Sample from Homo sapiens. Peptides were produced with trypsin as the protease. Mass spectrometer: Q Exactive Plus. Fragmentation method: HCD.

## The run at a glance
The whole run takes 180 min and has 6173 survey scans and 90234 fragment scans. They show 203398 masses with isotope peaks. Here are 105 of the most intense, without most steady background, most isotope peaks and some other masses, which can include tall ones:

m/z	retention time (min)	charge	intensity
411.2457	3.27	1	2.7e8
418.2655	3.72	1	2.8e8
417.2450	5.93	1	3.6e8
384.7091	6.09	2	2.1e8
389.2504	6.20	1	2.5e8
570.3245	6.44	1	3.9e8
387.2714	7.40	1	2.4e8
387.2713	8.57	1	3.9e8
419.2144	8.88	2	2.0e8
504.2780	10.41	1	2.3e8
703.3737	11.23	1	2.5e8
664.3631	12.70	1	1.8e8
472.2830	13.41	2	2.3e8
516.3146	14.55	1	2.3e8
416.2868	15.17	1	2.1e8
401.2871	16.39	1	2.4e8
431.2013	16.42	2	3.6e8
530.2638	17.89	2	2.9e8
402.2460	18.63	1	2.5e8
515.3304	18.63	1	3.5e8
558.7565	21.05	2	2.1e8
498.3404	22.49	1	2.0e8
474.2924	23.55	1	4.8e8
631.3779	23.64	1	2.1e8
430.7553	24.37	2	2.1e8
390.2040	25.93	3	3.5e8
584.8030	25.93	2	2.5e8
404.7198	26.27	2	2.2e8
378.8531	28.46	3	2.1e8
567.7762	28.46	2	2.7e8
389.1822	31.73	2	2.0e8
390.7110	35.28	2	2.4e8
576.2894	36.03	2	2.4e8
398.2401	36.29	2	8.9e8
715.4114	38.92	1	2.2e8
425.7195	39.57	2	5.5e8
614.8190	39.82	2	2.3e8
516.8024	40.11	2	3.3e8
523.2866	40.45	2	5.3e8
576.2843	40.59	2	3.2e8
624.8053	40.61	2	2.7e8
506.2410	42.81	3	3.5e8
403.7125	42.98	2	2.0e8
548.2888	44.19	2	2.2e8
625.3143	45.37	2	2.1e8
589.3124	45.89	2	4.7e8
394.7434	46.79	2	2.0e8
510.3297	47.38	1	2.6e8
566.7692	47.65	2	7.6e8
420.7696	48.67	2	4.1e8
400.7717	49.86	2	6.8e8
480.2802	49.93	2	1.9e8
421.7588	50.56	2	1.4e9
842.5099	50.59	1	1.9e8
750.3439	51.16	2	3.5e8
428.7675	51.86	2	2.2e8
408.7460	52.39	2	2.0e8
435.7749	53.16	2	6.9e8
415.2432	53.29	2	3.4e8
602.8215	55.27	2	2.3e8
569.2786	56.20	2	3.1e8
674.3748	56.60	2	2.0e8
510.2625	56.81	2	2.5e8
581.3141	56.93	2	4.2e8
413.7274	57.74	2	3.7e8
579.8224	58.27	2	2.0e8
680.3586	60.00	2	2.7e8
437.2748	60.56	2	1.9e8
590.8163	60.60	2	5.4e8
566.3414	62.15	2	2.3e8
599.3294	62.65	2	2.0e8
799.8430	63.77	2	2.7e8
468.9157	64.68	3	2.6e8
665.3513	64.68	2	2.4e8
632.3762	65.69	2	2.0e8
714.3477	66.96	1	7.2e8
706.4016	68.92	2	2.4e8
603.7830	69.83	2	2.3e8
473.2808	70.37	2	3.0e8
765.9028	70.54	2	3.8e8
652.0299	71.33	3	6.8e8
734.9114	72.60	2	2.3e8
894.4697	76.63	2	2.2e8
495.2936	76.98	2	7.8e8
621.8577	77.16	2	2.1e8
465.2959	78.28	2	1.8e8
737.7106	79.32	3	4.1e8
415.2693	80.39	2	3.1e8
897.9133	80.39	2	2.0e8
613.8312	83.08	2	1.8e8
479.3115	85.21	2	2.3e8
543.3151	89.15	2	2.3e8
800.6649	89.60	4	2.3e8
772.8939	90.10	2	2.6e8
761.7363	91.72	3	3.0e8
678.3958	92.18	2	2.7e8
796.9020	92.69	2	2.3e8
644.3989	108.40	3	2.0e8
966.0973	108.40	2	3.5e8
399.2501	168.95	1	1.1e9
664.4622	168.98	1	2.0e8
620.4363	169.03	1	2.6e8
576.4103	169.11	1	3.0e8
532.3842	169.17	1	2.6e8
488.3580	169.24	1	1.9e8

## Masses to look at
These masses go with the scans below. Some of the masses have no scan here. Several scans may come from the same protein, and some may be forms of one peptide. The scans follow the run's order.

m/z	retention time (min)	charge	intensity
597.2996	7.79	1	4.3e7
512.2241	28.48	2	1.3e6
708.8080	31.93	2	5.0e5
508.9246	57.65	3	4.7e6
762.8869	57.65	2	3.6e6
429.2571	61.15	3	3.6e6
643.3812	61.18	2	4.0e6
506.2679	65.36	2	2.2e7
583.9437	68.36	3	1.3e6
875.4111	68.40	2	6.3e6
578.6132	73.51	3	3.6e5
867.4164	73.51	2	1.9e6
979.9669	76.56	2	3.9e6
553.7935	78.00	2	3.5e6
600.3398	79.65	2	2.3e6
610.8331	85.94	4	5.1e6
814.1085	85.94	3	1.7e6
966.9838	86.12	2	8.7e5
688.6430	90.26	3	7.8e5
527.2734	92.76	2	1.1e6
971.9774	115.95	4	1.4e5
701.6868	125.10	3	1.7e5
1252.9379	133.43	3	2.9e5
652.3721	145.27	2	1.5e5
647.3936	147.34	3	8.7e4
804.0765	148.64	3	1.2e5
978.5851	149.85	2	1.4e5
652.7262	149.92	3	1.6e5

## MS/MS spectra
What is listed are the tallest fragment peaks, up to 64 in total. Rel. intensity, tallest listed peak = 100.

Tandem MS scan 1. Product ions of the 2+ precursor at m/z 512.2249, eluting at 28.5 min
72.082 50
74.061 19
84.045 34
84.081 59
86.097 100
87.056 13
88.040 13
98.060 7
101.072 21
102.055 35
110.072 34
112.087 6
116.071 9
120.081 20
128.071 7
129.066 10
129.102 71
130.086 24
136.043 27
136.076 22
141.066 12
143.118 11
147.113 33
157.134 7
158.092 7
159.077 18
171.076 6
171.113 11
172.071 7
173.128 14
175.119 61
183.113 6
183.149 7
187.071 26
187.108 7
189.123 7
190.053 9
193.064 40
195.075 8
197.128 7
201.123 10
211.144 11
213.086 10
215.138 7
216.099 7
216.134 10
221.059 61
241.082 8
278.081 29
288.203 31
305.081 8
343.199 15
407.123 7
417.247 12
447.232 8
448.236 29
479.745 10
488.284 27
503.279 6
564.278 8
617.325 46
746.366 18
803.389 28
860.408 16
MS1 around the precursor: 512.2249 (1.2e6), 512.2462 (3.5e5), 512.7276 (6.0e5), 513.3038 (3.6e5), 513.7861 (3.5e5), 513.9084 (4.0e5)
Candidate: M[Dioxidation]GGEEAEIR (fairly high, 90%)
Matched peaks: imm E-H2O 84.045 | imm L/I 86.097 | imm E 102.055 | imm R-NH3 112.087 | a1 136.043 | y1-NH3 158.092 | y1 175.119 | a2 193.064 | b2 221.059 | b3 278.081 | y2 288.203 | b4 407.123 | y3 417.247 | y4 488.284 | y5 617.325 | y6 746.366 | y7 803.389 | y8 860.408

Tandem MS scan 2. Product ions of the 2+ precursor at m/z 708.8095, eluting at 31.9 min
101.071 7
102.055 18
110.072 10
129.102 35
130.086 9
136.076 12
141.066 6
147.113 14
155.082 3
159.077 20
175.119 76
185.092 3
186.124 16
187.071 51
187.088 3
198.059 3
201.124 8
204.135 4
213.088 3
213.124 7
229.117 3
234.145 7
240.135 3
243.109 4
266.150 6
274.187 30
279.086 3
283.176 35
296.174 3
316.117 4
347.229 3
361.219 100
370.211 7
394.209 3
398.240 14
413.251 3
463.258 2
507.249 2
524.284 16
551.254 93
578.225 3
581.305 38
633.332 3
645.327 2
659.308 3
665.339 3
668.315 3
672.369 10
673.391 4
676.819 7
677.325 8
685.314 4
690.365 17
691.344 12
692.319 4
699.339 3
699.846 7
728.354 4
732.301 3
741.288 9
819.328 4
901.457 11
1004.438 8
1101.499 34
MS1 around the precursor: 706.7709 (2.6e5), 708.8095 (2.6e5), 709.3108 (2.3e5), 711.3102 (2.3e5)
Candidate: GEEPGKSC[Trioxidation]GYSVR (fairly high, 90%)
Matched peaks: imm E 102.055 | imm Y 136.076 | int(PG) 155.082 | a2 159.077 | y1 175.119 | int(GK) 186.124 | b2 187.071 | y2 274.187 | int(PGK) 283.176 | b3 316.117 | y3 361.219 | int(PGKS) 370.211 | y4 524.284 | y10^2 551.254 | int(PGKSC[Trioxidation]G) 578.225 | y5 581.305 | b7 685.314 | y6 732.301 | y7 819.328 | y9 1004.438 | y10 1101.499

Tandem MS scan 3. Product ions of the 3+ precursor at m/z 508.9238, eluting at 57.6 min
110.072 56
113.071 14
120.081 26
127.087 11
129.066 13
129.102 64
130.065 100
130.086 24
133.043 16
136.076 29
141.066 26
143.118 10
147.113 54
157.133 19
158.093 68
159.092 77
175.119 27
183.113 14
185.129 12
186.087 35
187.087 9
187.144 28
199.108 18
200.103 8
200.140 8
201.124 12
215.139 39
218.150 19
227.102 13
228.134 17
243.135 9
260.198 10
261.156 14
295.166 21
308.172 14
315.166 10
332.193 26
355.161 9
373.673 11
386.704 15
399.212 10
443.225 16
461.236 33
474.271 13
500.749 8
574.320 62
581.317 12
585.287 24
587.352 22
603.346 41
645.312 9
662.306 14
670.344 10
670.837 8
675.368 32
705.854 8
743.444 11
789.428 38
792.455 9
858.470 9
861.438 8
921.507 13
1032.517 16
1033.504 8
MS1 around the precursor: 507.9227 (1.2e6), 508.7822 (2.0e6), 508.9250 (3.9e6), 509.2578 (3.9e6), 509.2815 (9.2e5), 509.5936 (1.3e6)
Candidate: NAGLHGNWTLENAK (high, 99%)
Matched peaks: imm H 110.072 | int(AG) 129.066 | y1-H2O 129.102 | y1-NH3 130.086 | y1 147.113 | a2 158.093 | imm W 159.092 | b2 186.087 | int(TL-CO) 187.144 | y2-H2O 200.140 | y2-NH3 201.124 | int(TL) 215.139 | y2 218.150 | int(LE) 243.135 | int(GLH) 308.172 | y3-NH3 315.166 | y3 332.193 | y4-H2O 443.225 | y4 461.236 | y5 574.320 | y10^2 585.287 | y12^2 670.344 | y6 675.368 | y13^2 705.854 | y9 1032.517

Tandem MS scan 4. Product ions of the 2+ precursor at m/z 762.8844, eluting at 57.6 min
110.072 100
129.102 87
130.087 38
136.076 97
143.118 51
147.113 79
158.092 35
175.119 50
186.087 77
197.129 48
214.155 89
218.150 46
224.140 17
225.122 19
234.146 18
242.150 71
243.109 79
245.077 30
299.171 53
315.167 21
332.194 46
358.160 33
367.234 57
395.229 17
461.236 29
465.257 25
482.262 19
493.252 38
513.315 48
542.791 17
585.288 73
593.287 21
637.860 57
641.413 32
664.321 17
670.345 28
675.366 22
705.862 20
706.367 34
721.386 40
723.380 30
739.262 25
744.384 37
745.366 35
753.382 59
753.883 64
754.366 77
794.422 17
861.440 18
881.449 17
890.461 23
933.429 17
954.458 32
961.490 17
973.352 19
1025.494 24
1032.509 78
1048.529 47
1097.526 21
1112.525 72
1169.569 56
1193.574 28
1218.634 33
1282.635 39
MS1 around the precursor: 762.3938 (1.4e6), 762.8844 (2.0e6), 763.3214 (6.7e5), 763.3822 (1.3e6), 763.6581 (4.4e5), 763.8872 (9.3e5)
The same neutral mass as scan 3, in a different charge state and at about the same time. Shared peaks include that scan's y2, y3, y4, y6, y9, y10^2, y12^2 and y13^2.
Candidate: NAGLHGNWTLENAK (high, 99%)
Matched peaks: imm H 110.072 | y1-H2O 129.102 | y1-NH3 130.087 | y1 147.113 | a2 158.092 | b2 186.087 | y2 218.150 | int(AGL) 242.150 | b3 243.109 | y3-NH3 315.167 | y3 332.194 | y4 461.236 | a5 465.257 | b5 493.252 | y10^2 585.288 | b7 664.321 | y12^2 670.345 | y6 675.366 | y13^2 705.862 | y13^2 M+1 706.367 | precursor-H2O^2 753.883 | precursor-NH3^2 754.366 | y7 861.440 | b9-H2O 933.429 | y9 1032.509 | y10 1169.569 | b11 1193.574

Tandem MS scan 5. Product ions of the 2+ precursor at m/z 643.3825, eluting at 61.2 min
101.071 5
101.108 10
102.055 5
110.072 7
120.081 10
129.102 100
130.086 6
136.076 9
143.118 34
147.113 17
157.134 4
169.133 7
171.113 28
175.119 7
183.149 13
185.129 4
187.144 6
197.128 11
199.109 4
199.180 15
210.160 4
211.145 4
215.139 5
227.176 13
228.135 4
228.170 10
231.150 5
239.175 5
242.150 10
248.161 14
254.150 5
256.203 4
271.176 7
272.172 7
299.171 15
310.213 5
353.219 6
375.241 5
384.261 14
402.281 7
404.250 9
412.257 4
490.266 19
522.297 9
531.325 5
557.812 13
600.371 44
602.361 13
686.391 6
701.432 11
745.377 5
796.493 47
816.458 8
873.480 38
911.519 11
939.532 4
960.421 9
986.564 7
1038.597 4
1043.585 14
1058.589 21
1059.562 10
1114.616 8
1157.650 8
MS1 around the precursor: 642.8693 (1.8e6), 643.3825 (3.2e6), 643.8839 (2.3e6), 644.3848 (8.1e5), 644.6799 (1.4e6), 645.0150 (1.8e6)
Candidate: KVFDPVPVGVTK (high, 99%)
Matched peaks: a1 101.108 | imm F 120.081 | y1-H2O 129.102 | y1-NH3 130.086 | y1 147.113 | b2-H2O 210.160 | b2-NH3 211.145 | b2 228.170 | y2 248.161 | int(PVG) 254.150 | int(VPVG) 353.219 | b3 375.241 | y4 404.250 | b4 490.266 | y6 600.371 | b6 686.391 | y8 796.493 | y9 911.519 | b9 939.532 | b10 1038.597 | y10 1058.589 | y11 1157.650

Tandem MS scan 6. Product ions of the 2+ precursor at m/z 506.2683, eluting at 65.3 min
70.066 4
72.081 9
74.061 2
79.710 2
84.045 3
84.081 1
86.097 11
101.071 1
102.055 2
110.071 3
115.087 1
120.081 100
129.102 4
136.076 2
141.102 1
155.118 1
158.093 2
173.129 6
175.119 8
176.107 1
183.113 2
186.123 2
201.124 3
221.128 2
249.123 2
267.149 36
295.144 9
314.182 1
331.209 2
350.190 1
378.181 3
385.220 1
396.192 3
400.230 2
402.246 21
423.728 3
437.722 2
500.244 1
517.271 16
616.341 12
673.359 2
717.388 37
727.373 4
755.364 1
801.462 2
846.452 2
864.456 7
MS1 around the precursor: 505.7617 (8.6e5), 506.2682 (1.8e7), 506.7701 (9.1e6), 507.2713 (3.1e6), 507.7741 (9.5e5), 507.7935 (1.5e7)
Candidate: FFTVDAGVR (high, 99%)
Matched peaks: imm V 72.081 | imm T 74.061 | imm F 120.081 | y1-NH3 158.093 | int(TV-CO) 173.129 | y1 175.119 | int(TV-H2O) 183.113 | int(TV) 201.124 | int(FT-CO) 221.128 | int(FT) 249.123 | a2 267.149 | b2 295.144 | y3-NH3 314.182 | y3 331.209 | y7-H2O^2 350.190 | b3-H2O 378.181 | y4-NH3 385.220 | b3 396.192 | y4 402.246 | y8-H2O^2 423.728 | y5-NH3 500.244 | y5 517.271 | y6 616.341 | y7 717.388 | y8-H2O 846.452 | y8 864.456

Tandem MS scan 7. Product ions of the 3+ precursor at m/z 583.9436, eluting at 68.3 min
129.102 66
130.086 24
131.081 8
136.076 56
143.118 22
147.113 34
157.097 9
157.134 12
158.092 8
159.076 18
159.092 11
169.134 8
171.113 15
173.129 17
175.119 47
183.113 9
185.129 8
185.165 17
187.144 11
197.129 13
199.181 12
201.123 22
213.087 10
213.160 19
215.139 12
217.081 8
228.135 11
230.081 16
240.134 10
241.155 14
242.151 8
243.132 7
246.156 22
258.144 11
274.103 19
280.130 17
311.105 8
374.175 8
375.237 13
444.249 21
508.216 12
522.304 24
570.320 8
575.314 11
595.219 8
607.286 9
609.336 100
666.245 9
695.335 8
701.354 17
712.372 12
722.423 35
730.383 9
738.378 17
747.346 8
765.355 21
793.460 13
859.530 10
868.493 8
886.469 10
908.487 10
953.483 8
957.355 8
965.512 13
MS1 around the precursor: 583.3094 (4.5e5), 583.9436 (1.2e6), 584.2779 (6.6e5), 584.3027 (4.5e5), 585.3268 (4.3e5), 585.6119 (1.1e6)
Candidate: YM[Oxidation]SGGTATGDAISFTVR (high, 99%)
Matched peaks: imm Y 136.076 | y1-NH3 158.092 | y1 175.119 | int(TGD) 274.103 | b2 311.105 | y3 375.237 | y4 522.304 | b6-H2O 595.219 | y5 609.336 | y6 722.423 | y7 793.460 | y8 908.487 | b10 957.355 | y9 965.512

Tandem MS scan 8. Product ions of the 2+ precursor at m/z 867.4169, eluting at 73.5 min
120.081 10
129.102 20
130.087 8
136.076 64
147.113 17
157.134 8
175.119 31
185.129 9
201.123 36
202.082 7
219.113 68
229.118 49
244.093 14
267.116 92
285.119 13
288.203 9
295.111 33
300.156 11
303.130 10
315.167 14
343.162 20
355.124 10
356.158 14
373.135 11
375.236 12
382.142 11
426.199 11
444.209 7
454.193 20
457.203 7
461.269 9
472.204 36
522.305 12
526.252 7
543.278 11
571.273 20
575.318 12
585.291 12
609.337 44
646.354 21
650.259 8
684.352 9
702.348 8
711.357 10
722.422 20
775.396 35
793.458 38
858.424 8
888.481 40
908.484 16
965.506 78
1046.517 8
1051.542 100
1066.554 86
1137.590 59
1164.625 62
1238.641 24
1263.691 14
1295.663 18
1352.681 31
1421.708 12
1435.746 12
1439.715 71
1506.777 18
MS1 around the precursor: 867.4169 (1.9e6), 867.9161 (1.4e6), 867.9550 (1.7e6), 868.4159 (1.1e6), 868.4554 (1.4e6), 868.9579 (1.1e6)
Compared with scan 7, this peptide measures about 15.99 Da lighter. Shared peaks include that scan's y1, y3, y4, y5, y6, y7, y8 and y9. Shifted by that mass: that scan's b2 to 295.111.
Candidate: YMSGGTATGDAISFTVR (high, 99%)
Matched peaks: imm F 120.081 | imm Y 136.076 | int(AI-CO) 157.134 | y1 175.119 | int(AI) 185.129 | int(IS) 201.123 | int(SGG) 202.082 | int(GDA) 244.093 | a2 267.116 | b2 295.111 | int(SGGT) 303.130 | y3 375.236 | b3 382.142 | y4 522.305 | y5 609.337 | b7-H2O 650.259 | y15-H2O^2 711.357 | y6 722.422 | y7 793.458 | y8 908.484 | y9 965.506 | y10 1066.554 | y11 1137.590 | y12 1238.641 | y13 1295.663 | y14 1352.681 | y15-H2O 1421.708 | y15 1439.715
Likely interfering peptide: VEAGDVIYIEANSGAVK [z=2] - y1 147.113 | b2 229.118 | b3 300.156 | y5 461.269 | b5 472.204 | b6 571.273 | y6 575.318 | y7 646.354 | y8 775.396 | y9 888.481 | y10 1051.542 | y11 1164.625 | y12 1263.691 | y14 1435.746 | y15 1506.777

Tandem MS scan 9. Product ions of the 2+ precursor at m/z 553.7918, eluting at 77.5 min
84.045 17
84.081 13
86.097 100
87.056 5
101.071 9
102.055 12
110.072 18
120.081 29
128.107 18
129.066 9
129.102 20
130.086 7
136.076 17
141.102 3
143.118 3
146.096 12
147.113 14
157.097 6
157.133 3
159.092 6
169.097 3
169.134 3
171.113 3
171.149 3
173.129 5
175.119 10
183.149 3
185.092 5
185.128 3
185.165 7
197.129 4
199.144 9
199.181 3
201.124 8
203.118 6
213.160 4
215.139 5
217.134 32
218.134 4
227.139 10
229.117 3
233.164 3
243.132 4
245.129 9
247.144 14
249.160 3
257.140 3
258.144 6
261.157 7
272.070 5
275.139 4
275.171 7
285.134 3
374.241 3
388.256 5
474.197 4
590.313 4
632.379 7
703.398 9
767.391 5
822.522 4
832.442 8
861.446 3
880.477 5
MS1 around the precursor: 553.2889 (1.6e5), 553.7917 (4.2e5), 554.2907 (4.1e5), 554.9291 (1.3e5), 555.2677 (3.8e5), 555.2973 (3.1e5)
Candidate: [Delta:H(2)C(2)]-TFEISDIGAK (fairly high, 85%)
Matched peaks: imm E-H2O 84.045 | imm K-NH3 84.081 | imm L/I 86.097 | imm E 102.055 | imm F 120.081 | y1-H2O 129.102 | y1-NH3 130.086 | y1 147.113 | y2-NH3 201.124 | a2 247.144 | y3-NH3 258.144 | b2 275.139 | y3 275.171 | y4 388.256 | y6 590.313 | y7 703.398 | y8 832.442

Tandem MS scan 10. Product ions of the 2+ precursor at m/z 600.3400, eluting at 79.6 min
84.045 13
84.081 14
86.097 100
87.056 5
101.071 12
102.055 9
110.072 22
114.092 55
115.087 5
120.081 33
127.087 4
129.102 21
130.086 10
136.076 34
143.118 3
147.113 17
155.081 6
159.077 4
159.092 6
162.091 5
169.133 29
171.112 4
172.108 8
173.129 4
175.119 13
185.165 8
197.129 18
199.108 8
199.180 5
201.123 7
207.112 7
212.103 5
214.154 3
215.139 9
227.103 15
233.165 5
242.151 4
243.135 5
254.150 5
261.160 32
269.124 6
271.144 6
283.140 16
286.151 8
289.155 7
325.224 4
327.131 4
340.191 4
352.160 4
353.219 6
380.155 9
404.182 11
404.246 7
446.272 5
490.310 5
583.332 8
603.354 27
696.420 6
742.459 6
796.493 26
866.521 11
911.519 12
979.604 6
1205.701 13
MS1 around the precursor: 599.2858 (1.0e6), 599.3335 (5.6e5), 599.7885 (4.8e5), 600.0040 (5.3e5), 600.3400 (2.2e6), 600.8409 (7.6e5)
Candidate: [Acetyl]-VFDPVPVGVTK (very low, 35%)
Matched peaks: imm K-NH3 84.081 | a1 114.092 | imm F 120.081 | y1-H2O 129.102 | y1-NH3 130.086 | y1 147.113 | int(PVG) 254.150 | a2 261.160 | b2-H2O 271.144 | b2 289.155 | int(VPVG) 353.219 | b3 404.182 | y4 404.246 | y8 796.493 | y9 911.519

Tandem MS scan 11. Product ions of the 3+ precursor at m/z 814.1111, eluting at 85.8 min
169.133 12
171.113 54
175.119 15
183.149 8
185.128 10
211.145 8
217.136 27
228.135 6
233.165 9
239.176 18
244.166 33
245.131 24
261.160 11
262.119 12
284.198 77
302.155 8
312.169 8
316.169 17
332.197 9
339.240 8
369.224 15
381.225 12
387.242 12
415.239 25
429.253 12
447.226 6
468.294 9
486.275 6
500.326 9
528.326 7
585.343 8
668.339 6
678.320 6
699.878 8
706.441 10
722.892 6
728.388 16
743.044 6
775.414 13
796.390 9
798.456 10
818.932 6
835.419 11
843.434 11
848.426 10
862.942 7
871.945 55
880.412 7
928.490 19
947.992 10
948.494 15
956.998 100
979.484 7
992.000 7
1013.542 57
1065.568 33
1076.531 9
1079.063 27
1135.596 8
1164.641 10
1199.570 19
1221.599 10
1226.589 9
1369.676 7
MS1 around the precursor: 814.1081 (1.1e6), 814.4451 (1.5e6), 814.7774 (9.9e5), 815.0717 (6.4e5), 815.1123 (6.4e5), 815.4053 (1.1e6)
Candidate: VALMLGIGTEGPHVGLVQASEHPK (high, 99%)
Matched peaks: b2 171.113 | int(AL) 185.128 | int(LM-CO) 217.136 | int(VQ) 228.135 | y2 244.166 | int(LM) 245.131 | b3 284.198 | int(MLG) 302.155 | int(ALM) 316.169 | y3 381.225 | a4 387.242 | b4 415.239 | int(ALML) 429.253 | a5 500.326 | b5 528.326 | b6 585.343 | y6 668.339 | y13^2 699.878 | y14^2 728.388 | y7 796.390 | y16^2 843.434 | y17-H2O^2 862.942 | y17^2 871.945 | y18^2 928.490 | y19-H2O^2 947.992 | y19-NH3^2 948.494 | y19^2 956.998 | y20^2 1013.542 | y10 1065.568 | y21^2 1079.063 | y22^2 1135.596 | y11 1164.641

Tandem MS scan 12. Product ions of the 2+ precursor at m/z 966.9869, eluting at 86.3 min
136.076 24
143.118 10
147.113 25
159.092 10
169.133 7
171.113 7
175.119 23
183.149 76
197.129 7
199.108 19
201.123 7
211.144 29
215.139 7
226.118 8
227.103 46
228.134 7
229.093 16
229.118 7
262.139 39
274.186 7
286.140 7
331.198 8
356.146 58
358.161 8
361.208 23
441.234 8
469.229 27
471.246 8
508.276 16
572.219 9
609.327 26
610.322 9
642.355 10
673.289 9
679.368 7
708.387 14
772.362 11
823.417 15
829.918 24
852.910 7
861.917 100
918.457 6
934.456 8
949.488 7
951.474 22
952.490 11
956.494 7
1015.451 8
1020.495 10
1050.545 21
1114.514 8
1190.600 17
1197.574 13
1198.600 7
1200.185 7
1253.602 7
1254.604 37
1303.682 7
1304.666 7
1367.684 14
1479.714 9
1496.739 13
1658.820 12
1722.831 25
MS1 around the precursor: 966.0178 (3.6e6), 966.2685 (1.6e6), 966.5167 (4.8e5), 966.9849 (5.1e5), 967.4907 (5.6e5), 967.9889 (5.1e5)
Candidate: PIPEELGM[Oxidation]VQDVTFVDK (high, 99%)
Matched peaks: int(LG-CO) 143.118 | y1 147.113 | int(LG) 171.113 | a2 183.149 | int(PE-CO) 199.108 | int(VT) 201.123 | b2 211.144 | int(PE) 227.103 | int(VQ) 228.134 | y2 262.139 | int(PEE) 356.146 | y3 361.208 | int(IPEE) 469.229 | y4 508.276 | y5 609.327 | int(PEELGM[Oxidation]) 673.289 | b6 679.368 | y6 708.387 | y7 823.417 | y15-CH4SO^2 829.918 | y15-H2O^2 852.910 | y15^2 861.917 | y16^2 918.457 | y8-NH3 934.456 | y8 951.474 | y9 1050.545 | y11-CH4SO 1190.600 | y10 1197.574 | y11 1254.604 | y12-CH4SO 1303.682 | y12 1367.684 | y13-NH3 1479.714 | y13 1496.739 | y15-CH4SO 1658.820 | y15 1722.831

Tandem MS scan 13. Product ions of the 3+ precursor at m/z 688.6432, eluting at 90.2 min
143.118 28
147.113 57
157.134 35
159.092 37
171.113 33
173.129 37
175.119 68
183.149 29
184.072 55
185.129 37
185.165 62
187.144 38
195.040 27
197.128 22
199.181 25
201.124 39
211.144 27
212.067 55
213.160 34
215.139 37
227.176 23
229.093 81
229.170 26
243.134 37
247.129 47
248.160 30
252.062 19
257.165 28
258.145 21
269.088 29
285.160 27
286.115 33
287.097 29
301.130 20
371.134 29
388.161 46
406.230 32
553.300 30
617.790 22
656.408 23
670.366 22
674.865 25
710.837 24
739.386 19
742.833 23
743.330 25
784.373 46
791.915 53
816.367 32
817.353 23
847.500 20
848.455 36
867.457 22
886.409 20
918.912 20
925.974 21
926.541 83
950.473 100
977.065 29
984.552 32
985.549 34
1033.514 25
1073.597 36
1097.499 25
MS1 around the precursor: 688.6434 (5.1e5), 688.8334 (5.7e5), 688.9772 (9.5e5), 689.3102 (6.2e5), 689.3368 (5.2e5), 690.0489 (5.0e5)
Candidate: NNGFFSYHM[Oxidation]PNWFGTTK (high, 99%)
Matched peaks: y1 147.113 | imm W 159.092 | b2-NH3 212.067 | b2 229.093 | y2 248.160 | b3-NH3 269.088 | b3 286.115 | int(SYH) 388.161 | y4 406.230 | y5 553.300 | y10^2 617.790 | y12-CH4SO^2 710.837 | y6 739.386 | y12^2 742.833 | y12^2 M+1 743.330 | y13-CH4SO^2 784.373 | y13^2 816.367 | y8 950.473 | y9-CH4SO 1033.514 | y9 1097.499

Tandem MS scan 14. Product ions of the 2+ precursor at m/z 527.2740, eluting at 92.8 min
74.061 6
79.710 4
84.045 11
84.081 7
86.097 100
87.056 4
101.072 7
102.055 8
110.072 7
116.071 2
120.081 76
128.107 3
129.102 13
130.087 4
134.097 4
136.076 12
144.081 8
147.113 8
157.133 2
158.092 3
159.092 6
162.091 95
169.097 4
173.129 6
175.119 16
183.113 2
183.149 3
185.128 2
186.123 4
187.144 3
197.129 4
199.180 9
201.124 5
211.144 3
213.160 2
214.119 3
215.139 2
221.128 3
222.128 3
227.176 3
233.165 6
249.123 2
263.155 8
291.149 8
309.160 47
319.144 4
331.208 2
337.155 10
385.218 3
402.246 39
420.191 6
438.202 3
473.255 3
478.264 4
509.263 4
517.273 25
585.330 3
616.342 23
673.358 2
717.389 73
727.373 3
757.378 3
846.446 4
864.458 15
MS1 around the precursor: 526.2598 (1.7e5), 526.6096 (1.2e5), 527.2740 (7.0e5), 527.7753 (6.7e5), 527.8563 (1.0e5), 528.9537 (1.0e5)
Relative to scan 6, this peptide measures about 42.01 Da heavier. Recurring here: scan 6's y1, y3, y4, y5, y6, y7 and y8. Moved by the same mass: that scan's b2 to 337.155, b3 to 438.202.
Candidate: [Acetyl]-FFTVDAGVR (fairly high, 85%)
Matched peaks: imm T 74.061 | imm F 120.081 | y1-NH3 158.092 | a1 162.091 | int(TV-CO) 173.129 | y1 175.119 | int(TV-H2O) 183.113 | int(TV) 201.124 | int(FT-CO) 221.128 | int(FT) 249.123 | a2 309.160 | b2-H2O 319.144 | y3 331.208 | b2 337.155 | y4-NH3 385.218 | y4 402.246 | b3-H2O 420.191 | b3 438.202 | y5 517.273 | y6 616.342 | y7 717.389 | y8-H2O 846.446 | y8 864.458

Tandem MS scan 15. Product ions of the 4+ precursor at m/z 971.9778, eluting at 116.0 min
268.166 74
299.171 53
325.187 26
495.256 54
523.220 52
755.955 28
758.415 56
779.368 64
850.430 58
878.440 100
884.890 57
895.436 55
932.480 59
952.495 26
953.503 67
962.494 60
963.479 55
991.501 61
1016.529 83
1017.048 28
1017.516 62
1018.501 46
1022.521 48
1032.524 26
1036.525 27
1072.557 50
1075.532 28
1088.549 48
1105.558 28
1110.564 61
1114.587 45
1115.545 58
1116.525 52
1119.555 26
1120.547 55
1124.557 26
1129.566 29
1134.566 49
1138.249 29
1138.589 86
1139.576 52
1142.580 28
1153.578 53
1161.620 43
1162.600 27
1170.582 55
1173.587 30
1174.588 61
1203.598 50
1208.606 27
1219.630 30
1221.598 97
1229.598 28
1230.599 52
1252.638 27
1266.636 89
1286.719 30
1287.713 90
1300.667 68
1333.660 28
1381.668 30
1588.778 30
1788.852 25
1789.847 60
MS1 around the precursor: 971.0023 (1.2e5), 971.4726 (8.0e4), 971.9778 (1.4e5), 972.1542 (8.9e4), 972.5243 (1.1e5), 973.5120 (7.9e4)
Candidate: no confident match

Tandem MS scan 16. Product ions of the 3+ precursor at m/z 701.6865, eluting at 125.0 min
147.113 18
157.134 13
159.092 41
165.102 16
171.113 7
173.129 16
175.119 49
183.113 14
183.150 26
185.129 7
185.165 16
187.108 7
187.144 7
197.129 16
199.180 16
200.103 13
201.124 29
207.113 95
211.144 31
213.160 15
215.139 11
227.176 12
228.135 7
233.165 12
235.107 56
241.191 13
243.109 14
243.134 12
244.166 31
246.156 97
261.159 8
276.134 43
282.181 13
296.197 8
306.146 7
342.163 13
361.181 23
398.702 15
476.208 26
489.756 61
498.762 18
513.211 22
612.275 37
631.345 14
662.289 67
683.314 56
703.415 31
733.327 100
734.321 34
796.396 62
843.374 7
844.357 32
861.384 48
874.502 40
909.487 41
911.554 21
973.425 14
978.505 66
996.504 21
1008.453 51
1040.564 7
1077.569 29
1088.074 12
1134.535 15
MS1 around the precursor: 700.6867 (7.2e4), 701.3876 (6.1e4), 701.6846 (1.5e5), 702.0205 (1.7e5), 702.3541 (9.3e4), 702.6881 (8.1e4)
Candidate: [Delta:H(2)C(2)]-FSDHVALLSVFQAWDDAR (low, 50%)
Matched peaks: int(AL-CO) 157.134 | imm W 159.092 | int(VA) 171.113 | int(LS-CO) 173.129 | y1 175.119 | int(LS-H2O) 183.113 | int(AL) 185.129 | int(SV) 187.108 | int(LL-CO) 199.180 | int(QA) 200.103 | int(LS) 201.124 | int(LL) 227.176 | b2-H2O 243.109 | y2 246.156 | int(FQ) 276.134 | b6^2 342.163 | y3 361.181 | b7^2 398.702 | y4 476.208 | b9-H2O^2 489.756 | b9^2 498.762 | b4 513.211 | b5 612.275 | y5 662.289 | b6 683.314 | y6 733.327 | b7 796.396 | y7-H2O 843.374 | y7-NH3 844.357 | y7 861.384 | b8 909.487 | b9-H2O 978.505 | b9 996.504 | y8 1008.453 | b10-H2O 1077.569

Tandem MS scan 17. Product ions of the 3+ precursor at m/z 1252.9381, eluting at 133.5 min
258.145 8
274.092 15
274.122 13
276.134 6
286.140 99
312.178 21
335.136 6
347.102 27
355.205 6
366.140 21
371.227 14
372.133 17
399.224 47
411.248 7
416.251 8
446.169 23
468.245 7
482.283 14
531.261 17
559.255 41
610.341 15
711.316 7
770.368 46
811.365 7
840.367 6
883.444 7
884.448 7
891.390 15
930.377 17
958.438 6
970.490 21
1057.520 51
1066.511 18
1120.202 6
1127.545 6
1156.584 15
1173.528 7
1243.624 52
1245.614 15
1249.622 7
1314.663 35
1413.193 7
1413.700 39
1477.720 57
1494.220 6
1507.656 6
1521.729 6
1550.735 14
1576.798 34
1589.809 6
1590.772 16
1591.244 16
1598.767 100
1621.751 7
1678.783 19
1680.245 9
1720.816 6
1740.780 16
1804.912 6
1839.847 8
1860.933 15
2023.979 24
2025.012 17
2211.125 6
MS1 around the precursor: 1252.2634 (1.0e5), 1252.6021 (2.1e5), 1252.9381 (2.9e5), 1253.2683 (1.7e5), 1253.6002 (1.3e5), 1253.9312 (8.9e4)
Candidate: ADVLC[Carbamidomethyl]PGGC[Carbamidomethyl]PLEEFSVYGNIVYASVSSIC[Carbamidomethyl]GAAVHR at M+2 (high, 99%)
Matched peaks: a3 258.145 | int(LC[Carbamidomethyl]) 274.122 | b3 286.140 | y2 312.178 | int(YGN) 335.136 | a4 371.227 | int(C[Carbamidomethyl]PGG) 372.133 | b4 399.224 | y3 411.248 | y4 482.283 | a5 531.261 | b5 559.255 | y6 610.341 | y7 770.368 | y8 883.444 | y8 M+1 884.448 | b9 930.377 | y9 970.490 | y10 1057.520 | y11 1156.584 | y12 1243.624 | y13 1314.663 | y26^2 1413.193 | y26^2 M+1 1413.700 | y14 1477.720 | y28^2 1521.729 | y15 1576.798 | y30^2 1598.767 | y31^2 1678.783 | y18 1860.933 | y19 2023.979

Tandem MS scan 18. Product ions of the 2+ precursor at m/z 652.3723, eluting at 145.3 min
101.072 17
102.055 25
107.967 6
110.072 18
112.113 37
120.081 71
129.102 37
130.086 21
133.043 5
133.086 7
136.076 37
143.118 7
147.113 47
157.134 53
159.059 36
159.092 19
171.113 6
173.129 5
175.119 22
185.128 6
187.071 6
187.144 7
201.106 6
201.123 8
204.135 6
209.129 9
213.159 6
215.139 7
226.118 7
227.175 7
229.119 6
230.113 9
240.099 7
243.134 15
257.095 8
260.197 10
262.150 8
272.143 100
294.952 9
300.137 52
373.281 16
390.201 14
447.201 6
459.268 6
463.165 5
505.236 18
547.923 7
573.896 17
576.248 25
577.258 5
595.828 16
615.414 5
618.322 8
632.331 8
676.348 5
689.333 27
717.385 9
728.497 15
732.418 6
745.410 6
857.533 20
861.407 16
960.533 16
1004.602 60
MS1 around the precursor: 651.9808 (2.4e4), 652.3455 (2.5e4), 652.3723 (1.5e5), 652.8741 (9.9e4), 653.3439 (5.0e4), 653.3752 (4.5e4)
Candidate: [Delta:H(2)C(2)]-IC[Carbamidomethyl]FELLELLK (fairly high, 90%)
Matched peaks: imm E 102.055 | a1 112.113 | imm F 120.081 | y1-H2O 129.102 | y1-NH3 130.086 | imm C(cam) 133.043 | y1 147.113 | int(EL-CO) 215.139 | int(LL) 227.175 | int(EL) 243.134 | y2 260.197 | a2 272.143 | b2 300.137 | y3 373.281 | int(FEL) 390.201 | b3 447.201 | b4 576.248 | y5 615.414 | b5 689.333 | y6 728.497 | y7 857.533 | y8 1004.602

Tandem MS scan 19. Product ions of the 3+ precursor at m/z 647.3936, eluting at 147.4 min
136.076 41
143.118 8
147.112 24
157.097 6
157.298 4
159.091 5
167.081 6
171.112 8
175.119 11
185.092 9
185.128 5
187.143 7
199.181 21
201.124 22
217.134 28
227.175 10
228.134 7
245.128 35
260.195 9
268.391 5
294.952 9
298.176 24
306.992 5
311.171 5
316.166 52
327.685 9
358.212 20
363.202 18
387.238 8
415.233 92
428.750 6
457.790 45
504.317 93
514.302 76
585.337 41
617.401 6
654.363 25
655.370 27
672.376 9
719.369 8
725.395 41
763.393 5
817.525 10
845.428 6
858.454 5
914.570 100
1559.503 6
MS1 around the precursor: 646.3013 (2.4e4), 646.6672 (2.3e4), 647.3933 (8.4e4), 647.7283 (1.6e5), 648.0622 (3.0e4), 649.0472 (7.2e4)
Candidate: [Delta:H(2)C(2)]-AFAVVASALGIPSLLPFLK (fairly high, 90%)
Matched peaks: int(AV-CO) 143.118 | y1 147.112 | int(PS-CO) 157.097 | int(PS-H2O) 167.081 | int(AV) 171.112 | int(PS) 185.092 | int(AL) 185.128 | int(LL-CO) 199.181 | int(SL) 201.124 | a2 217.134 | int(LL) 227.175 | b2 245.128 | y2 260.195 | int(IPS) 298.176 | b3 316.166 | int(LPF) 358.212 | a4 387.238 | b4 415.233 | y8^2 457.790 | y4 504.317 | b5 514.302 | b6 585.337 | y5 617.401 | b7-H2O 654.363 | b7 672.376 | b8-H2O 725.395 | y7 817.525 | y8 914.570

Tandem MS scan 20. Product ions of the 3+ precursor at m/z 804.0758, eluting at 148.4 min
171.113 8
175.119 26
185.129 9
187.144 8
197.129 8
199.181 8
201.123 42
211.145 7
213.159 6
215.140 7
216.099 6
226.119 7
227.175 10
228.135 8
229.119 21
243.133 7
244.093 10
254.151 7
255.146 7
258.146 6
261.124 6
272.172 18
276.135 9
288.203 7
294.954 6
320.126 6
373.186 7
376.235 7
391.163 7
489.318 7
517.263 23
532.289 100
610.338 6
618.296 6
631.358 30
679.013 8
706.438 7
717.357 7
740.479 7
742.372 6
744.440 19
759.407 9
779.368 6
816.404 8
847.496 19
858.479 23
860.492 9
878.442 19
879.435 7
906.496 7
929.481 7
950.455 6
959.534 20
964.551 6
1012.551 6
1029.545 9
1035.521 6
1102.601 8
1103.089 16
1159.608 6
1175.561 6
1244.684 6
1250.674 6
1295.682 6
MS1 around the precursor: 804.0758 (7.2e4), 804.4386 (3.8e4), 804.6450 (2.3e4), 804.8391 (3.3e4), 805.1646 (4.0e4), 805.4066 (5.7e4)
Candidate: no reliable match

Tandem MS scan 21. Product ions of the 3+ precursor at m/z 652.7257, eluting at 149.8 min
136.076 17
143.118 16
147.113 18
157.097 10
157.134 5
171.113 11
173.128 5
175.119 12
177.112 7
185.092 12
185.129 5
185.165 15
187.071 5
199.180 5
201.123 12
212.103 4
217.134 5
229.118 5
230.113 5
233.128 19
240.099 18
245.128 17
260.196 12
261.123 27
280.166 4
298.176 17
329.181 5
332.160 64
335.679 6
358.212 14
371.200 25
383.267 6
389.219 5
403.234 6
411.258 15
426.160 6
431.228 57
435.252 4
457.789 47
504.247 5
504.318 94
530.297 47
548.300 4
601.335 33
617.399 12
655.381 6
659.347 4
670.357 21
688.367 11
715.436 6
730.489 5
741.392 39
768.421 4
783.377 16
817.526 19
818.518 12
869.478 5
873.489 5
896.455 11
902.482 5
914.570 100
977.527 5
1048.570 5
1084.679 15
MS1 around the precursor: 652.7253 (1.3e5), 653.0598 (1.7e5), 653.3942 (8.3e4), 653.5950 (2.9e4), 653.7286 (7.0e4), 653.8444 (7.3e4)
Relative to scan 19, the neutral mass is about 16.00 Da heavier. The peaks in common include scan 19's y1, y2, y4, y5, y8 and y8^2. Moved by the same mass: scan 19's b2 to 261.123, b3 to 332.160, b4 to 431.228, b5 to 530.297, b6 to 601.335.
Candidate: [Acetyl]-AFAVVASALGIPSLLPFLK (fairly high, 90%)
Matched peaks: int(AV-CO) 143.118 | y1 147.113 | int(PS-CO) 157.097 | int(AL-CO) 157.134 | int(AV) 171.113 | int(SL-CO) 173.128 | int(PS) 185.092 | int(AL) 185.129 | int(SL) 201.123 | int(ASA-H2O) 212.103 | int(PF-CO) 217.134 | int(ASA) 230.113 | a2 233.128 | int(PF) 245.128 | y2 260.196 | b2 261.123 | int(IPS-H2O) 280.166 | int(IPS) 298.176 | int(VASA) 329.181 | b3 332.160 | int(LPF) 358.212 | a4 403.234 | int(IPSL) 411.258 | b4 431.228 | y8^2 457.789 | y4 504.318 | b5 530.297 | b6 601.335 | y5 617.399 | int(PSLLPF) 655.381 | b7-H2O 670.357 | b7 688.367 | y6 730.489 | b8-H2O 741.392 | y8 914.570 | y10 1084.679

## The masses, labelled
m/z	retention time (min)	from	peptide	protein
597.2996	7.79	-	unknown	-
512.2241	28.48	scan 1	M[Dioxidation]GGEEAEIR	DHX9
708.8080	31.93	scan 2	GEEPGKSC[Trioxidation]GYSVR	DHX9
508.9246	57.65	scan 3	NAGLHGNWTLENAK	DHX9
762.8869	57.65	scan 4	NAGLHGNWTLENAK	DHX9
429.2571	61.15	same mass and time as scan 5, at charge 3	KVFDPVPVGVTK	DHX9
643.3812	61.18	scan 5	KVFDPVPVGVTK	DHX9
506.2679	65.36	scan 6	FFTVDAGVR	COCH
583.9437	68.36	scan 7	YM[Oxidation]SGGTATGDAISFTVR	COCH
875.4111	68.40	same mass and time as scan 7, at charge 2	YM[Oxidation]SGGTATGDAISFTVR	COCH
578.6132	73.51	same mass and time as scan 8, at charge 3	YMSGGTATGDAISFTVR	COCH
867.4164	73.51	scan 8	YMSGGTATGDAISFTVR	COCH
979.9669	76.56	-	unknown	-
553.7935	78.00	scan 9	[Delta:H(2)C(2)]-TFEISDIGAK	COCH
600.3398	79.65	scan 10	[Acetyl]-VFDPVPVGVTK (only a guess)	DHX9, if the peptide is right
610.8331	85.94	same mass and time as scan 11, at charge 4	VALMLGIGTEGPHVGLVQASEHPK	COCH
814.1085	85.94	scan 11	VALMLGIGTEGPHVGLVQASEHPK	COCH
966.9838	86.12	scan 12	PIPEELGM[Oxidation]VQDVTFVDK	COCH
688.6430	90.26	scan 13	NNGFFSYHM[Oxidation]PNWFGTTK	COCH
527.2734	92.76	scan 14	[Acetyl]-FFTVDAGVR	COCH
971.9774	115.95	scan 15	unknown	-
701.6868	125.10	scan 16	[Delta:H(2)C(2)]-FSDHVALLSVFQAWDDAR (only a guess)	DHX9, if the peptide is right
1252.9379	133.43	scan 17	ADVLC[Carbamidomethyl]PGGC[Carbamidomethyl]PLEEFSVYGNIVYASVSSIC[Carbamidomethyl]GAAVHR at M+2	COCH
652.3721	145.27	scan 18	[Delta:H(2)C(2)]-IC[Carbamidomethyl]FELLELLK	SF3B1
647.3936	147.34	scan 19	[Delta:H(2)C(2)]-AFAVVASALGIPSLLPFLK	SF3B1
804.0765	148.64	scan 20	unknown	-
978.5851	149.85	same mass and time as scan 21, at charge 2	[Acetyl]-AFAVVASALGIPSLLPFLK	SF3B1
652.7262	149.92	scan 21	[Acetyl]-AFAVVASALGIPSLLPFLK	SF3B1

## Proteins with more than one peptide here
- Scans 1, 2, 3, 4 and 5: 4 peptides of ATP-dependent RNA helicase A (DHX9, Q08211). These scans cover residues 169-182, 462-474, 697-708 and 930-938 of its 1270 residues. Scans 10 and 16 may belong here too.
- Scans 6, 7, 8, 9, 11, 12, 13, 14 and 17: 7 peptides of Cochlin (COCH, O43405). These scans cover residues 46-80, 191-214, 255-263, 304-320, 325-341, 396-405 and 439-455 of its 550 residues.
- Scans 18, 19 and 21: 2 peptides of Splicing factor 3B subunit 1 (SF3B1, O75533). These scans cover residues 631-649 and 1058-1067 of its 1304 residues.